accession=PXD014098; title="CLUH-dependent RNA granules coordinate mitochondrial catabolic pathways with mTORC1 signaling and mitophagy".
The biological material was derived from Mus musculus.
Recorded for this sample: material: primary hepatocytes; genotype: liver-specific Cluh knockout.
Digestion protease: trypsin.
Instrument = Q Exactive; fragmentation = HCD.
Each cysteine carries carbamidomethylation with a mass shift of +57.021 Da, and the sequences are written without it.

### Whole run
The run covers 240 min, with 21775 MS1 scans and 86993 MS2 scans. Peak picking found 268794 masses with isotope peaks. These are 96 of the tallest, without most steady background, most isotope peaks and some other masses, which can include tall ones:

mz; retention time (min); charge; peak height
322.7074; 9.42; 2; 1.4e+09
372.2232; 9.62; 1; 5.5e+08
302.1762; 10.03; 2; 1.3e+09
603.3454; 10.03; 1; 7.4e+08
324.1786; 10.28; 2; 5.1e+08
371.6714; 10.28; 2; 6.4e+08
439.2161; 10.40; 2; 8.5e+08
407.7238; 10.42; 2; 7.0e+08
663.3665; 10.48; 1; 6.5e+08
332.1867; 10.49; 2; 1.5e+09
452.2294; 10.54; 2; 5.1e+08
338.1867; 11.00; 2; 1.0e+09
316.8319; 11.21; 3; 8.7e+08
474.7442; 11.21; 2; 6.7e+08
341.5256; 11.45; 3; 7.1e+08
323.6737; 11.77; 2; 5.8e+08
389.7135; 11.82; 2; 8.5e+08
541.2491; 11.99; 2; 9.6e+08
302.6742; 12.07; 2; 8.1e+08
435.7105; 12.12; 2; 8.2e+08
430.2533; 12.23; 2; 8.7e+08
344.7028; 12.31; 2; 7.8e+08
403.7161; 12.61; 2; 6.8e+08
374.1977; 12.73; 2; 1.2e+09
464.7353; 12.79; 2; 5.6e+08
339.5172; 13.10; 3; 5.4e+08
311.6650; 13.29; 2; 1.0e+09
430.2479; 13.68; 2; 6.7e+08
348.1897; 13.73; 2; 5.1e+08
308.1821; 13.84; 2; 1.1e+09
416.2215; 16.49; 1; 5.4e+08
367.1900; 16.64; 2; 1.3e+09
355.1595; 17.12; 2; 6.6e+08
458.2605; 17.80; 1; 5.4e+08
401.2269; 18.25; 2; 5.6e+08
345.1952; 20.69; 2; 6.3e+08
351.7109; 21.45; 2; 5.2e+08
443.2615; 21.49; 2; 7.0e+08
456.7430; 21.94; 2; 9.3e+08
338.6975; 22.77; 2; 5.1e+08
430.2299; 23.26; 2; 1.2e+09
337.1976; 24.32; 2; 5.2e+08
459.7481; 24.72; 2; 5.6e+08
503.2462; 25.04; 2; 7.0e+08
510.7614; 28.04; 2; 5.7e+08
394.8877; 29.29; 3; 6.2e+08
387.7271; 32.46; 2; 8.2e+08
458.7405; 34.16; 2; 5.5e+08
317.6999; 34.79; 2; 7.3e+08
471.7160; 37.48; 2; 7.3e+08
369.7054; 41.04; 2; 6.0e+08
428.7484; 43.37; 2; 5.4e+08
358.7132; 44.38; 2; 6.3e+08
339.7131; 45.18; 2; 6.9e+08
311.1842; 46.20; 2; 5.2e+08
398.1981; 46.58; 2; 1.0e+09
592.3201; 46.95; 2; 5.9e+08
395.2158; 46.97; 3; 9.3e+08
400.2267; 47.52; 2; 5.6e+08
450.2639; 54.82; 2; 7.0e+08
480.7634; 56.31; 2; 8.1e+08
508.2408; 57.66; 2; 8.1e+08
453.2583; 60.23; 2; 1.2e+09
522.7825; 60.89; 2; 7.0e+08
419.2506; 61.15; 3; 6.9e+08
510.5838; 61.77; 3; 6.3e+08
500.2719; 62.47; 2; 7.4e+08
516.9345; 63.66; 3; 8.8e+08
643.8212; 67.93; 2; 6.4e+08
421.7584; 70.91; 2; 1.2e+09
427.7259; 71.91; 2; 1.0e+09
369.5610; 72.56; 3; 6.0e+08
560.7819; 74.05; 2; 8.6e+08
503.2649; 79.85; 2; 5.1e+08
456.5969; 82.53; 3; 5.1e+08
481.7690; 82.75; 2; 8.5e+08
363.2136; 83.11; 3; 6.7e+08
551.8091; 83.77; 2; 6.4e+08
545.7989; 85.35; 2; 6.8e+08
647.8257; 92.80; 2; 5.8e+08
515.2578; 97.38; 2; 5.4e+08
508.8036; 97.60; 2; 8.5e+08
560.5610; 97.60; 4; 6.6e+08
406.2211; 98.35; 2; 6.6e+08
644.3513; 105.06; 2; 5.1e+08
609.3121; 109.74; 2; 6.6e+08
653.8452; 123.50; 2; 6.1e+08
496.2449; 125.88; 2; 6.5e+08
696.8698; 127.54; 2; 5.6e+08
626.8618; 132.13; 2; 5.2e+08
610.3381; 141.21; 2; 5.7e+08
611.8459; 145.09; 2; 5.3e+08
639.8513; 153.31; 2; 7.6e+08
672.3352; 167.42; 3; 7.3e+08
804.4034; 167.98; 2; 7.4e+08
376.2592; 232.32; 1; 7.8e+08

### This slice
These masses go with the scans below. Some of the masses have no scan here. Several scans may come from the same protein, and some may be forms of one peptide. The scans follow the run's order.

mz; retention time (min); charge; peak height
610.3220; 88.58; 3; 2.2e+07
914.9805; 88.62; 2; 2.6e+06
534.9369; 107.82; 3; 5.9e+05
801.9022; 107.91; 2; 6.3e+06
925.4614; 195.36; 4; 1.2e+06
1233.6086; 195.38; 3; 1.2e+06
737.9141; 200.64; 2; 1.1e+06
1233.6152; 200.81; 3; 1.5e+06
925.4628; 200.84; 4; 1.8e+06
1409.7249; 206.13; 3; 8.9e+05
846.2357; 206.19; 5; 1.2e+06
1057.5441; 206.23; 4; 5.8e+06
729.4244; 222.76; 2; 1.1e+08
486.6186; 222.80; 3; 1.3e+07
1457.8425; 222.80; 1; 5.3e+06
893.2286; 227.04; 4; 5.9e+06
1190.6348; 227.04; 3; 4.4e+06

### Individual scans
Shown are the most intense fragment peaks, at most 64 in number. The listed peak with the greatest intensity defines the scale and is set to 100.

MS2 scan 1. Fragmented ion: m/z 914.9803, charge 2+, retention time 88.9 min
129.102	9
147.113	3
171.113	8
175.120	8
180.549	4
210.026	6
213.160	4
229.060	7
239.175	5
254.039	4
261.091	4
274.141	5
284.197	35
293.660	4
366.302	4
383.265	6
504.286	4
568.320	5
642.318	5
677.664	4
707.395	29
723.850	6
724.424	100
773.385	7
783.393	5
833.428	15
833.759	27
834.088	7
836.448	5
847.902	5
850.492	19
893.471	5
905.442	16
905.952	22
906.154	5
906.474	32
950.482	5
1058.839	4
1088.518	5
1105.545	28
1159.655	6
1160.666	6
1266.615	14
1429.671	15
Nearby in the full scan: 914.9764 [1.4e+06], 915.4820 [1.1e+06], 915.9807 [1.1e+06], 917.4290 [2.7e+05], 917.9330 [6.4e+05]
Interpretation: VALVYGQMNEPPGARAR
Confidence in the match: 0.90
Source protein: ATP synthase F(1) complex catalytic subunit beta, mitochondrial (Atp5f1b, P56480)
Explained peaks:
* 175.120 = y1
* 724.424 = y7
* 642.318 = y12++
* 723.850 = y13++
* 773.385 = y14++
* 171.113 = b2
* 284.197 = b3
* 383.265 = b4
* 1105.545 = b10
* 707.395 = y7-NH3
* 836.448 = y8-NH3
* 950.482 = y9-NH3
* 1266.615 = y12-NH3
* 1429.671 = y13-NH3
* 1088.518 = b10-NH3
* 783.393 = b15-H2O++
* 906.474 = parent-NH3++
* 213.160 = int. LV

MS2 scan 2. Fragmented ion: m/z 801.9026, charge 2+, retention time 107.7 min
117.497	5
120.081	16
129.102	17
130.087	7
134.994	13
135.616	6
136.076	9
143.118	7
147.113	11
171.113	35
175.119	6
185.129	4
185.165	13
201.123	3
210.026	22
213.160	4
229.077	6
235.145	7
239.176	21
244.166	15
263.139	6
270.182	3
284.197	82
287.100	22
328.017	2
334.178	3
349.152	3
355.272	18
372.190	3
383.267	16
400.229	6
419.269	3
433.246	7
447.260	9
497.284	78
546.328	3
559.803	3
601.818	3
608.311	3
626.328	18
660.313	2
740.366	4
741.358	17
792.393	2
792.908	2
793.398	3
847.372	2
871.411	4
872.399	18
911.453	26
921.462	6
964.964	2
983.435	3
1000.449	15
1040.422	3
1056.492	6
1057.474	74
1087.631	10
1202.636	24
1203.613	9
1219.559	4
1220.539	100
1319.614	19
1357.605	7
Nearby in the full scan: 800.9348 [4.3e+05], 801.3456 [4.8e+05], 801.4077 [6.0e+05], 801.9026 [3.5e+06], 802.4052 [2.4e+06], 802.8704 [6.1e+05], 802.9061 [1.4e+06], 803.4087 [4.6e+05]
Compared with scan 1, this peptide measures about 226.16 Da lighter. Shared peaks include that scan's b2, b3, b4 and y1. Shifted by that mass, divided by the ion's charge: scan 1's y14++ to 660.313 (y12++ here).
Interpretation: VALVYGQMN[+0.9840]EPPGAR
Confidence in the match: 0.98
Source protein: ATP synthase F(1) complex catalytic subunit beta, mitochondrial (Atp5f1b, P56480)
Explained peaks:
* 175.119 = y1
* 400.229 = y4
* 497.284 = y5
* 626.328 = y6
* 741.358 = y7
* 872.399 = y8
* 1000.449 = y9
* 1057.474 = y10
* 1220.539 = y11
* 1319.614 = y12
* 660.313 = y12++
* 171.113 = b2
* 284.197 = b3
* 383.267 = b4
* 546.328 = b5
* 608.311 = y6-H2O
* 983.435 = y9-NH3
* 143.118 = a2
* 355.272 = a4
* 185.129 = int. AL
* 185.165 = int. LV-CO
* 213.160 = int. LV
* 235.145 = int. VY-CO
* 263.139 = int. VY
* 349.152 = int. YGQ
* 433.246 = int. LVYG
* 447.260 = int. ALVY
* 136.076 = immonium Y

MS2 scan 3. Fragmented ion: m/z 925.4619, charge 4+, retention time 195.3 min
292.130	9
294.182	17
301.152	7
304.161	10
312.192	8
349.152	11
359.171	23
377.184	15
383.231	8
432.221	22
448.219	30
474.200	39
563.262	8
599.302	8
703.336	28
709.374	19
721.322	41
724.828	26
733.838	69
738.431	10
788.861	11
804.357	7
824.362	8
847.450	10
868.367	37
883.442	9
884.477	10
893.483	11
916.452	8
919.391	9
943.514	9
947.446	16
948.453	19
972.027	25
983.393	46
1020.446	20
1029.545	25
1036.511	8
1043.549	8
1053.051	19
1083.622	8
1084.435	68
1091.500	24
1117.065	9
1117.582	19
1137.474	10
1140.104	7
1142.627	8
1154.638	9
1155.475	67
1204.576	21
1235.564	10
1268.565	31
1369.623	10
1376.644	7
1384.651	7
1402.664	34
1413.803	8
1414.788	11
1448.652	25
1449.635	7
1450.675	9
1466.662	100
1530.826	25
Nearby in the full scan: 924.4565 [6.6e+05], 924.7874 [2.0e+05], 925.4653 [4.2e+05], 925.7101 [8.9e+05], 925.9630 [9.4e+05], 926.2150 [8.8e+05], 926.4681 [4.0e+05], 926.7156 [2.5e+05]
Interpretation: FTQAGSEVSALLGRIPSAVGYQPTLATDM[+15.9949]GTMQER
Confidence in the match: 0.95
Source protein: ATP synthase F(1) complex catalytic subunit beta, mitochondrial (Atp5f1b, P56480)
Explained peaks:
* 304.161 = y2
* 432.221 = y3
* 563.262 = y4
* 868.367 = y7
* 983.393 = y8
* 1084.435 = y9
* 1155.475 = y10
* 1268.565 = y11
* 1369.623 = y12
* 1466.662 = y13
* 733.838 = y13++
* 1036.511 = y29+++
* 377.184 = b3
* 448.219 = b4
* 721.322 = b7
* 709.374 = b14++
* 1530.826 = b15
* 893.483 = b18++
* 1053.051 = b21++
* 919.391 = y8-CH4SO
* 1020.446 = y9-CH4SO
* 1137.474 = y10-H2O
* 1402.664 = y13-CH4SO
* 1448.652 = y13-H2O
* 1449.635 = y13-NH3
* 724.828 = y13-H2O++
* 788.861 = y14-H2O++
* 359.171 = b3-H2O
* 884.477 = b18-H2O++
* 292.130 = int. YQ
* 294.182 = int. PTL-H2O
* 301.152 = int. TQA
* 312.192 = int. PTL
* 349.152 = int. GYQ
* 383.231 = int. PTLA
* 599.302 = int. PTLATD

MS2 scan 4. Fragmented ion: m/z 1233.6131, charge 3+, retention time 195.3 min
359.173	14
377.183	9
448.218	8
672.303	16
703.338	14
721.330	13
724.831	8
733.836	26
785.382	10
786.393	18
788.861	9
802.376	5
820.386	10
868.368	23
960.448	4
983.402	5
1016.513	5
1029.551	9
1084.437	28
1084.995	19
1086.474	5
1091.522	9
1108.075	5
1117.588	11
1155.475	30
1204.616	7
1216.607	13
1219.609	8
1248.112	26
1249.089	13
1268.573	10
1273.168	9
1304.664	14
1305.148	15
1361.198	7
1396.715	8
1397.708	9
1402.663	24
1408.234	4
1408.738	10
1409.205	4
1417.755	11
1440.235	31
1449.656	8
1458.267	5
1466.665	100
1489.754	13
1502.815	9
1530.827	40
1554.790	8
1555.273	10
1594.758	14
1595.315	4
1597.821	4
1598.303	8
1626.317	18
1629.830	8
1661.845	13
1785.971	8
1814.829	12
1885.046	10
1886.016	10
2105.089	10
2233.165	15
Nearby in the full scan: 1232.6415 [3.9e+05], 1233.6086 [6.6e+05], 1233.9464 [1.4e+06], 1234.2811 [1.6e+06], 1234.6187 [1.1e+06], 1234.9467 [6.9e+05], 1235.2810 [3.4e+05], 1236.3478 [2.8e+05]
Same neutral mass as scan 3, at another charge and at about the same time. The peaks in common include scan 3's b15, y7, y8, y9, y10, y11, y13 and y13++.
Interpretation: FTQAGSEVSALLGRIPSAVGYQPTLATDM[+15.9949]GTMQER
Confidence in the match: 0.85
Competing matches: FTQAGSEVSALLGRIPSAVGYQPTLATDMGTM[+15.9949]QER (0.15)
The fragments leave the site open.
Source protein: ATP synthase F(1) complex catalytic subunit beta, mitochondrial (Atp5f1b, P56480)
Explained peaks, assuming the first:
* 721.330 = y6
* 868.368 = y7
* 983.402 = y8
* 1084.437 = y9
* 1155.475 = y10
* 1268.573 = y11
* 1466.665 = y13
* 733.836 = y13++
* 1814.829 = y16
* 1084.995 = y20++
* 1219.609 = y22++
* 1248.112 = y23++
* 1304.664 = y24++
* 1361.198 = y25++
* 1396.715 = y26++
* 1440.235 = y27++
* 1597.821 = y30++
* 1626.317 = y31++
* 1661.845 = y32++
* 377.183 = b3
* 448.218 = b4
* 820.386 = b8
* 1091.522 = b11
* 1204.616 = b12
* 1417.755 = b14
* 1530.827 = b15
* 1785.971 = b18
* 1885.046 = b19
* 2105.089 = b21
* 2233.165 = b22
* 1489.754 = b29++
* 1402.663 = y13-CH4SO
* 1449.656 = y13-NH3
* 724.831 = y13-H2O++
* 788.861 = y14-H2O++
* 1408.234 = y27-CH4SO++
* 1629.830 = y32-CH4SO++
* 359.173 = b3-H2O
* 802.376 = b8-H2O
* 960.448 = b10-H2O
* 1108.075 = b22-H2O++
* 1408.738 = y27-CH4SO++ M+1

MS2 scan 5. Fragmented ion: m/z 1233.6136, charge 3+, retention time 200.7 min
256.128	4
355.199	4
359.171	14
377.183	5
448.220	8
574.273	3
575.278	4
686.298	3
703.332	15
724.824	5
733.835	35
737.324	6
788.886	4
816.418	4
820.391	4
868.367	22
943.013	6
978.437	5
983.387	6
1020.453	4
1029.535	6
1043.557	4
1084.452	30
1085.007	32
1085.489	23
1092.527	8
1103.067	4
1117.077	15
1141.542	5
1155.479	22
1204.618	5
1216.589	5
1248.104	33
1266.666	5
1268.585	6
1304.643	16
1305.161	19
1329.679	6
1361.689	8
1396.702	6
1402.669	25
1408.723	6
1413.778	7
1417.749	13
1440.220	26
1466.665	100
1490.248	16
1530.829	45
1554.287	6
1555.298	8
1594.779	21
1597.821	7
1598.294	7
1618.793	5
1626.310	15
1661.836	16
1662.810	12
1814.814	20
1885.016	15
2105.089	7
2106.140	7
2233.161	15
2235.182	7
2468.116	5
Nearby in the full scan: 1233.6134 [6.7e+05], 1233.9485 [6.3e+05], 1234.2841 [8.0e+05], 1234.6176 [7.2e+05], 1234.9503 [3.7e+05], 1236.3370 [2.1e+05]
The same neutral mass as scan 3, at another charge, but 5 min later. A modification may sit on another residue here, which would move the fragments between the two sites. Recurring here: that scan's b15, y7, y8, y9, y10, y11, y13 and y13++.
Interpretation: FTQAGSEVSALLGRIPSAVGYQPTLATDMGTM[+15.9949]QER
Confidence in the match: 0.98
Source protein: ATP synthase F(1) complex catalytic subunit beta, mitochondrial (Atp5f1b, P56480)
Explained peaks:
* 737.324 = y6
* 868.367 = y7
* 983.387 = y8
* 1084.452 = y9
* 1155.479 = y10
* 1268.585 = y11
* 1466.665 = y13
* 733.835 = y13++
* 1814.814 = y16
* 1085.007 = y20++
* 1141.542 = y21++
* 1248.104 = y23++
* 1304.643 = y24++
* 1396.702 = y26++
* 1440.220 = y27++
* 1554.287 = y29++
* 1597.821 = y30++
* 1626.310 = y31++
* 1661.836 = y32++
* 377.183 = b3
* 448.220 = b4
* 820.391 = b8
* 978.437 = b10
* 1204.618 = b12
* 1417.749 = b14
* 1530.829 = b15
* 1885.016 = b19
* 943.013 = b19++
* 2105.089 = b21
* 2233.161 = b22
* 1117.077 = b22++
* 1402.669 = y13-CH4SO
* 724.824 = y13-H2O++
* 359.171 = b3-H2O
* 574.273 = b6-H2O
* 256.128 = int. PSA
* 355.199 = int. PSAV

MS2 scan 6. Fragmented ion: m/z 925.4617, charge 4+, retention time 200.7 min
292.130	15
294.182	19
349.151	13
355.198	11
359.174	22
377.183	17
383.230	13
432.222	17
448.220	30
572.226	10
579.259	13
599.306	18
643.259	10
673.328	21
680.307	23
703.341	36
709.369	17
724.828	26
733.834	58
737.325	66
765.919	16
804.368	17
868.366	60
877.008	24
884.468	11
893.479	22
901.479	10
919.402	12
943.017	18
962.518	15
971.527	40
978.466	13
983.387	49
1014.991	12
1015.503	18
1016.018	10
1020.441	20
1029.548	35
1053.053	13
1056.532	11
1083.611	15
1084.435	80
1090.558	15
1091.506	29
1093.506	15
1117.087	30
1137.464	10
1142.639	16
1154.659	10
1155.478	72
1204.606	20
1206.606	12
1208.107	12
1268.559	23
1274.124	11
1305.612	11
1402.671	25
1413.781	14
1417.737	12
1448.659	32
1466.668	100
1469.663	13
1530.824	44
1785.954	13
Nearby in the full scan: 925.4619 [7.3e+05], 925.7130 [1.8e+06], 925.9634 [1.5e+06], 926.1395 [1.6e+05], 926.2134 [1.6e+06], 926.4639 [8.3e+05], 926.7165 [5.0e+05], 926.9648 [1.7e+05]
The same neutral mass as scan 4, in a different charge state, but 5 min later. A modification may sit on another residue here, which would move the fragments between the two sites. Recurring here: that scan's b18, y7, y8, y9, y10, y11, y13 and y13++.
Interpretation: FTQAGSEVSALLGRIPSAVGYQPTLATDMGTM[+15.9949]QER
Confidence in the match: 0.98
Source protein: ATP synthase F(1) complex catalytic subunit beta, mitochondrial (Atp5f1b, P56480)
Explained peaks:
* 432.222 = y3
* 579.259 = y4
* 680.307 = y5
* 737.325 = y6
* 868.366 = y7
* 983.387 = y8
* 1084.435 = y9
* 1155.478 = y10
* 1268.559 = y11
* 1466.668 = y13
* 733.834 = y13++
* 377.183 = b3
* 448.220 = b4
* 978.466 = b10
* 1204.606 = b12
* 1417.737 = b14
* 709.369 = b14++
* 1530.824 = b15
* 765.919 = b15++
* 1785.954 = b18
* 893.479 = b18++
* 943.017 = b19++
* 971.527 = b20++
* 1053.053 = b21++
* 1117.087 = b22++
* 673.328 = y6-CH4SO
* 804.368 = y7-CH4SO
* 1020.441 = y9-CH4SO
* 1137.464 = y10-H2O
* 1305.612 = y12-CH4SO
* 1402.671 = y13-CH4SO
* 1448.659 = y13-H2O
* 724.828 = y13-H2O++
* 359.174 = b3-H2O
* 884.468 = b18-H2O++
* 962.518 = b20-H2O++
* 292.130 = int. YQ
* 349.151 = int. GYQ
* 355.198 = int. PSAV
* 383.230 = int. PTLA
* 599.306 = int. PTLATD

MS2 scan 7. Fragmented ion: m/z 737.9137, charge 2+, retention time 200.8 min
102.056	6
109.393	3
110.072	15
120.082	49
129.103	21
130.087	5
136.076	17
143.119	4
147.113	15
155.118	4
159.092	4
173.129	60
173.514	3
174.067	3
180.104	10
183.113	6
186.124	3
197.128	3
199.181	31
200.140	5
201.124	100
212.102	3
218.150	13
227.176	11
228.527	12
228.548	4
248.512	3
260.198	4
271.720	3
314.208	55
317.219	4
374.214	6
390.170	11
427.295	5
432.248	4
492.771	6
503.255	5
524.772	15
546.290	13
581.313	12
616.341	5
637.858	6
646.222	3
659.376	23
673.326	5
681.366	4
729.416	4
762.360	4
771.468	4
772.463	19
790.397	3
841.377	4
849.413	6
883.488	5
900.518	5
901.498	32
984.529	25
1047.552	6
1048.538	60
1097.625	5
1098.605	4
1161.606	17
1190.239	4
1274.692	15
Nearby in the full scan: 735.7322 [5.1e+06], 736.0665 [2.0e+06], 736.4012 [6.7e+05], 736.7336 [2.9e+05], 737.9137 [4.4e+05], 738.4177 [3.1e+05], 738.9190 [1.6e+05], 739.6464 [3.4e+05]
Interpretation: TVLIM[+15.9949]ELINN[+0.9840]VAK
Confidence in the match: 0.95
Source protein: ATP synthase F(1) complex catalytic subunit beta, mitochondrial (Atp5f1b, P56480)
Explained peaks:
* 147.113 = y1
* 218.150 = y2
* 317.219 = y3
* 432.248 = y4
* 546.290 = y5
* 659.376 = y6
* 772.463 = y7
* 901.498 = y8
* 1048.538 = y9
* 524.772 = y9++
* 1161.606 = y10
* 581.313 = y10++
* 1274.692 = y11
* 637.858 = y11++
* 201.124 = b2
* 314.208 = b3
* 427.295 = b4
* 129.103 = y1-H2O
* 130.087 = y1-NH3
* 200.140 = y2-H2O
* 883.488 = y8-H2O
* 492.771 = y9-CH4SO++
* 1097.625 = y10-CH4SO
* 183.113 = b2-H2O
* 173.129 = a2
* 199.181 = int. LI-CO
* 227.176 = int. LI
* 374.214 = int. LIM[+15.9949]
* 390.170 = int. IM[+15.9949]E
* 503.255 = int. LIM[+15.9949]E
* 102.056 = immonium E

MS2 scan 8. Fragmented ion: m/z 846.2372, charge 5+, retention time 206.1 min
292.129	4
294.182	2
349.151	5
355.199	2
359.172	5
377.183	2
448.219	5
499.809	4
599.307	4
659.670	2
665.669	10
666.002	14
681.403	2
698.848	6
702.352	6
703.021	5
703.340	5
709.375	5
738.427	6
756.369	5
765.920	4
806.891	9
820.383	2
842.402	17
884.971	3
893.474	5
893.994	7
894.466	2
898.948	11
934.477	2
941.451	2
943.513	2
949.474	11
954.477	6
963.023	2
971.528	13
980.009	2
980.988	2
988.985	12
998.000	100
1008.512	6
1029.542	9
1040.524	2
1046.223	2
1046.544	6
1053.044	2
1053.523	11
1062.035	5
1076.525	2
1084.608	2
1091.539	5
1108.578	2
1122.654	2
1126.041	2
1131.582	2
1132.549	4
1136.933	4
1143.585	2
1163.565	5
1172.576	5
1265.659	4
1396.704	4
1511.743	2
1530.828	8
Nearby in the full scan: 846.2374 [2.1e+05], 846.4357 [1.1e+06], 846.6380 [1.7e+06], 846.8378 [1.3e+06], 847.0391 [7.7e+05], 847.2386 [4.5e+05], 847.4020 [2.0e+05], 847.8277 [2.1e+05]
Against scan 5, this peptide measures about 528.33 Da heavier. Shared peaks include that scan's b3, b4, b8 and b15. Shifted by that mass, divided by the ion's charge: that scan's y6 to 1265.659 (y11 here), y7 to 1396.704 (y12 here), y8 to 1511.743 (y13 here), y13++ to 998.000 (y18++ here).
Interpretation: FTQAGSEVSALLGRIPSAVGYQPTLATDMGTMQERITTTK
Confidence in the match: 0.90
Source protein: ATP synthase F(1) complex catalytic subunit beta, mitochondrial (Atp5f1b, P56480)
Explained peaks:
* 1265.659 = y11
* 1396.704 = y12
* 698.848 = y12++
* 1511.743 = y13
* 756.369 = y13++
* 806.891 = y14++
* 842.402 = y15++
* 898.948 = y16++
* 949.474 = y17++
* 998.000 = y18++
* 665.669 = y18+++
* 1062.035 = y19++
* 1008.512 = y28+++
* 1046.223 = y29+++
* 377.183 = b3
* 448.219 = b4
* 820.383 = b8
* 1091.539 = b11
* 709.375 = b14++
* 1530.828 = b15
* 765.920 = b15++
* 893.474 = b18++
* 971.528 = b20++
* 1053.044 = b21++
* 988.985 = y18-H2O++
* 1053.523 = y19-NH3++
* 1163.565 = y21-NH3++
* 359.172 = b3-H2O
* 884.971 = b18-NH3++
* 963.023 = b20-NH3++
* 1108.578 = b22-NH3++
* 292.129 = int. YQ
* 349.151 = int. GYQ
* 355.199 = int. PSAV
* 599.307 = int. PTLATD
* 666.002 = y18+++ M+1

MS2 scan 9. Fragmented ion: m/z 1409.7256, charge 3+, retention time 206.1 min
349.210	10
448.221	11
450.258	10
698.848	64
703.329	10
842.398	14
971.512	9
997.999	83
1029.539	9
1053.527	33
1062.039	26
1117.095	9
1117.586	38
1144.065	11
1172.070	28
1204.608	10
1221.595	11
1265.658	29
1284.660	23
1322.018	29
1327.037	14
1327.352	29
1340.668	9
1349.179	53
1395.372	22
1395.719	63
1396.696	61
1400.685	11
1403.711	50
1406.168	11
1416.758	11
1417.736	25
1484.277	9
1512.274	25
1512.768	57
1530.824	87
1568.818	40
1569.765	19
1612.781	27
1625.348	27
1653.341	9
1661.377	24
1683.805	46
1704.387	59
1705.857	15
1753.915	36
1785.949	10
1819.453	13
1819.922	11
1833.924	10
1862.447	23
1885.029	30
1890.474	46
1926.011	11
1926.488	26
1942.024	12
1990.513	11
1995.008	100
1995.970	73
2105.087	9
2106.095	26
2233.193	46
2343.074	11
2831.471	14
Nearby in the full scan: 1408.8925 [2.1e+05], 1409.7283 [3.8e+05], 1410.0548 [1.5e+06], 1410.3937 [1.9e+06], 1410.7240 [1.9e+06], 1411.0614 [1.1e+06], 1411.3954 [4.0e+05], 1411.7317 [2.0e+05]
The same neutral mass as scan 8, in a different charge state and at about the same time. Shared peaks include that scan's b15, b20++, y11, y12, y12++, y15++, y18++ and y19++.
Interpretation: FTQAGSEVSALLGRIPSAVGYQPTLATDMGTMQERITTTK
Confidence in the match: 0.99
Source protein: ATP synthase F(1) complex catalytic subunit beta, mitochondrial (Atp5f1b, P56480)
Explained peaks:
* 349.210 = y3
* 450.258 = y4
* 1265.658 = y11
* 1396.696 = y12
* 698.848 = y12++
* 1612.781 = y14
* 1683.805 = y15
* 842.398 = y15++
* 1995.008 = y18
* 997.999 = y18++
* 1062.039 = y19++
* 1172.070 = y21++
* 1221.595 = y22++
* 1349.179 = y25++
* 1512.274 = y28++
* 1568.818 = y29++
* 1625.348 = y30++
* 1704.387 = y32++
* 1753.915 = y33++
* 1890.474 = y36++
* 1926.011 = y37++
* 448.221 = b4
* 1204.608 = b12
* 1417.736 = b14
* 1530.824 = b15
* 1785.949 = b18
* 1885.029 = b19
* 1942.024 = b20
* 971.512 = b20++
* 2105.087 = b21
* 2233.193 = b22
* 1117.095 = b22++
* 2831.471 = b28
* 1990.513 = b38++
* 1053.527 = y19-NH3++
* 1340.668 = y25-NH3++
* 1403.711 = parent-H2O+++
* 1512.768 = y28++ M+1

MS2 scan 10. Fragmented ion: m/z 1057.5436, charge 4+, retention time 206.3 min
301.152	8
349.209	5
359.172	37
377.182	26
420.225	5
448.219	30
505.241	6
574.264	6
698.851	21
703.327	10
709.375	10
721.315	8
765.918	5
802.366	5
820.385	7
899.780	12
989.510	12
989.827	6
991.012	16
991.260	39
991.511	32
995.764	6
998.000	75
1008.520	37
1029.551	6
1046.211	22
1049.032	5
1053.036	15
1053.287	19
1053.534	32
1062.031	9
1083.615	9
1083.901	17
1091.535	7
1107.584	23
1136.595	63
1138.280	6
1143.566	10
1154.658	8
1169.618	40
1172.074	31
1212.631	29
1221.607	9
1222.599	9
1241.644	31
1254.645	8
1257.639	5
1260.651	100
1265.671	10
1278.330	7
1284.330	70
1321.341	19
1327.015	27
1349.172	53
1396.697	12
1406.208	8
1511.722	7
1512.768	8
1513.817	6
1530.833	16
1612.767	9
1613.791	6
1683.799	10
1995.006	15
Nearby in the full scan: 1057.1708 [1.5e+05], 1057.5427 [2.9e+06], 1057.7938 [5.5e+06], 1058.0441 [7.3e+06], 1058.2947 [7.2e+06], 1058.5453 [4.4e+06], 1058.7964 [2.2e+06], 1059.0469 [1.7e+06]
The same neutral mass as scan 8, at another charge and at about the same time. The peaks in common include scan 8's b15++, y12, y12++, y13, y18++, y19++, y28+++ and y29+++.
Interpretation: FTQAGSEVSALLGRIPSAVGYQPTLATDMGTMQERITTTK
Confidence in the match: 0.99
Source protein: ATP synthase F(1) complex catalytic subunit beta, mitochondrial (Atp5f1b, P56480)
Explained peaks:
* 349.209 = y3
* 1107.584 = y9
* 1396.697 = y12
* 698.851 = y12++
* 1511.722 = y13
* 1612.767 = y14
* 1683.799 = y15
* 1995.006 = y18
* 998.000 = y18++
* 1062.031 = y19++
* 1143.566 = y20++
* 1172.074 = y21++
* 1221.607 = y22++
* 1349.172 = y25++
* 899.780 = y25+++
* 989.510 = y27+++
* 1008.520 = y28+++
* 1046.211 = y29+++
* 1083.901 = y30+++
* 1136.595 = y32+++
* 1169.618 = y33+++
* 1212.631 = y34+++
* 1241.644 = y35+++
* 1260.651 = y36+++
* 1284.330 = y37+++
* 1327.015 = y38+++
* 377.182 = b3
* 448.219 = b4
* 505.241 = b5
* 721.315 = b7
* 820.385 = b8
* 1091.535 = b11
* 709.375 = b14++
* 1530.833 = b15
* 765.918 = b15++
* 359.172 = b3-H2O
* 574.264 = b6-H2O
* 802.366 = b8-H2O
* 420.225 = a4
* 1053.287 = parent-NH3++++
* 301.152 = int. TQA
* 1053.534 = parent-NH3++++ M+1

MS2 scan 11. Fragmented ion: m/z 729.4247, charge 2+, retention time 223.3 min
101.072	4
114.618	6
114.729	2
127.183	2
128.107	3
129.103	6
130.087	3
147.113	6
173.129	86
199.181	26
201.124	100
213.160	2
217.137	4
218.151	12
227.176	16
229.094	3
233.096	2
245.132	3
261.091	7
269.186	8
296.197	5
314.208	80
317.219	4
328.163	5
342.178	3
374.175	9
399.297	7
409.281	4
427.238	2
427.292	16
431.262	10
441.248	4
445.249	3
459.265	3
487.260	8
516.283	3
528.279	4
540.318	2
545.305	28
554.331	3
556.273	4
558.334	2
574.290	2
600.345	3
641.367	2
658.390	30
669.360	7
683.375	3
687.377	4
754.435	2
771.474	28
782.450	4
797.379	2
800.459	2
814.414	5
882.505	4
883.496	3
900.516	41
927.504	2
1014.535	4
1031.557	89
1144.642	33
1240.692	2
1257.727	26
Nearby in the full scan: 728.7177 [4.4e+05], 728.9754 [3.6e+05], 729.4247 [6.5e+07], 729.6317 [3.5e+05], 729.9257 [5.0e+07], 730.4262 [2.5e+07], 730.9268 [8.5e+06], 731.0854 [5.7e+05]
Compared with scan 7, the neutral mass is about 16.98 Da lighter. Shared peaks include scan 7's b2, b3, b4, y1, y2 and y3. Moved by the same mass, divided by the ion's charge: scan 7's y9 to 1031.557, y9++ to 516.283, y10 to 1144.642, y11 to 1257.727.
Interpretation: TVLIMELINNVAK
Confidence in the match: 0.99
Source protein: ATP synthase F(1) complex catalytic subunit beta, mitochondrial (Atp5f1b, P56480)
Explained peaks:
* 147.113 = y1
* 218.151 = y2
* 317.219 = y3
* 431.262 = y4
* 545.305 = y5
* 658.390 = y6
* 771.474 = y7
* 900.516 = y8
* 1031.557 = y9
* 516.283 = y9++
* 1144.642 = y10
* 1257.727 = y11
* 201.124 = b2
* 314.208 = b3
* 427.292 = b4
* 558.334 = b5
* 687.377 = b6
* 800.459 = b7
* 1240.692 = b11
* 129.103 = y1-H2O
* 130.087 = y1-NH3
* 528.279 = y5-NH3
* 641.367 = y6-NH3
* 882.505 = y8-H2O
* 883.496 = y8-NH3
* 1014.535 = y9-NH3
* 296.197 = b3-H2O
* 409.281 = b4-H2O
* 540.318 = b5-H2O
* 669.360 = b6-H2O
* 782.450 = b7-H2O
* 173.129 = a2
* 399.297 = a4
* 199.181 = int. LI-CO
* 213.160 = int. VL
* 217.137 = int. IM-CO
* 227.176 = int. LI
* 229.094 = int. NN
* 233.096 = int. ME-CO
* 245.132 = int. IM
* 261.091 = int. ME
* 328.163 = int. NNV
* 342.178 = int. INN
* 374.175 = int. IME
* 441.248 = int. INNV
* 487.260 = int. LIME

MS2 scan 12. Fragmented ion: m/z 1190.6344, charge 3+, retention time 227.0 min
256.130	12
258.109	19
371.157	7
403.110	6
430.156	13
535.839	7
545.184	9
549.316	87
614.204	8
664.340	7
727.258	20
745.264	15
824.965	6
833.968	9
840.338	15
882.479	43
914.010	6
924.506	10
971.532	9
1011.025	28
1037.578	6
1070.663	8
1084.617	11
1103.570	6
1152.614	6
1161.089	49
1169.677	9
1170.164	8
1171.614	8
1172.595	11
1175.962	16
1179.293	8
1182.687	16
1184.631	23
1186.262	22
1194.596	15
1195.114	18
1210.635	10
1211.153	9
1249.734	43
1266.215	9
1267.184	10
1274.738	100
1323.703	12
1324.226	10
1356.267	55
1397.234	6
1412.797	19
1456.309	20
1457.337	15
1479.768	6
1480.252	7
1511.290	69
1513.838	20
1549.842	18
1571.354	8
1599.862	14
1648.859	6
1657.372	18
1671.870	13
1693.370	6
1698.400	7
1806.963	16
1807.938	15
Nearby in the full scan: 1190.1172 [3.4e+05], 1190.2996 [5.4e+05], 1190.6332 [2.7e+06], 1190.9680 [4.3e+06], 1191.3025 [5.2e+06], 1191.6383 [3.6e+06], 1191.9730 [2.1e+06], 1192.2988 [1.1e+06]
Interpretation: ARVALTGLTVAEYFRDQEGQDVLLFIDNIFR
Confidence in the match: 0.99
Source protein: ATP synthase F(1) complex catalytic subunit beta, mitochondrial (Atp5f1b, P56480)
Explained peaks:
* 549.316 = y4
* 664.340 = y5
* 924.506 = y7
* 1037.578 = y8
* 1249.734 = y10
* 1549.842 = y13
* 1806.963 = y15
* 1194.596 = y19++
* 1479.768 = y25++
* 1671.870 = y29++
* 1182.687 = b12
* 824.965 = b15++
* 882.479 = b16++
* 1011.025 = b18++
* 1103.570 = b20++
* 1161.089 = b21++
* 1210.635 = b22++
* 1323.703 = b24++
* 1397.234 = b25++
* 1511.290 = b27++
* 1698.400 = b30++
* 1184.631 = parent-H2O+++
* 258.109 = int. QE
* 430.156 = int. DQEG

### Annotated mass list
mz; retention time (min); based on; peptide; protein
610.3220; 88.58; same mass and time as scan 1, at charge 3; VALVYGQMNEPPGARAR; Atp5f1b
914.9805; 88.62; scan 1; VALVYGQMNEPPGARAR; Atp5f1b
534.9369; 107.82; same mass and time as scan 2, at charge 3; VALVYGQMN[+0.9840]EPPGAR; Atp5f1b
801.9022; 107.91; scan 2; VALVYGQMN[+0.9840]EPPGAR; Atp5f1b
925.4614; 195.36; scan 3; FTQAGSEVSALLGRIPSAVGYQPTLATDM[+15.9949]GTMQER; Atp5f1b
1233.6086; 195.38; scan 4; FTQAGSEVSALLGRIPSAVGYQPTLATDM[+15.9949]GTMQER (site uncertain); Atp5f1b
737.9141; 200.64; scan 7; TVLIM[+15.9949]ELINN[+0.9840]VAK; Atp5f1b
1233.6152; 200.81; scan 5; FTQAGSEVSALLGRIPSAVGYQPTLATDMGTM[+15.9949]QER; Atp5f1b
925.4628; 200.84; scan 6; FTQAGSEVSALLGRIPSAVGYQPTLATDMGTM[+15.9949]QER; Atp5f1b
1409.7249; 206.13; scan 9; FTQAGSEVSALLGRIPSAVGYQPTLATDMGTMQERITTTK; Atp5f1b
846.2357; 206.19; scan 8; FTQAGSEVSALLGRIPSAVGYQPTLATDMGTMQERITTTK; Atp5f1b
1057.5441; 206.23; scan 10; FTQAGSEVSALLGRIPSAVGYQPTLATDMGTMQERITTTK; Atp5f1b
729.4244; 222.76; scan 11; TVLIMELINNVAK; Atp5f1b
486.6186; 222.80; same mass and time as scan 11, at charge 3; TVLIMELINNVAK; Atp5f1b
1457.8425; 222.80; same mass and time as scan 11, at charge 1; TVLIMELINNVAK; Atp5f1b
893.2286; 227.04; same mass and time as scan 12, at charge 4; ARVALTGLTVAEYFRDQEGQDVLLFIDNIFR; Atp5f1b
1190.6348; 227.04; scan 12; ARVALTGLTVAEYFRDQEGQDVLLFIDNIFR; Atp5f1b

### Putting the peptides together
- Scans 1, 2, 3, 4, 5, 6, 7, 8, 9, 10, 11 and 12: 6 peptides of ATP synthase F(1) complex catalytic subunit beta, mitochondrial (Atp5f1b, P56480). These scans cover residues 213-225 and 265-350 of its 529 residues.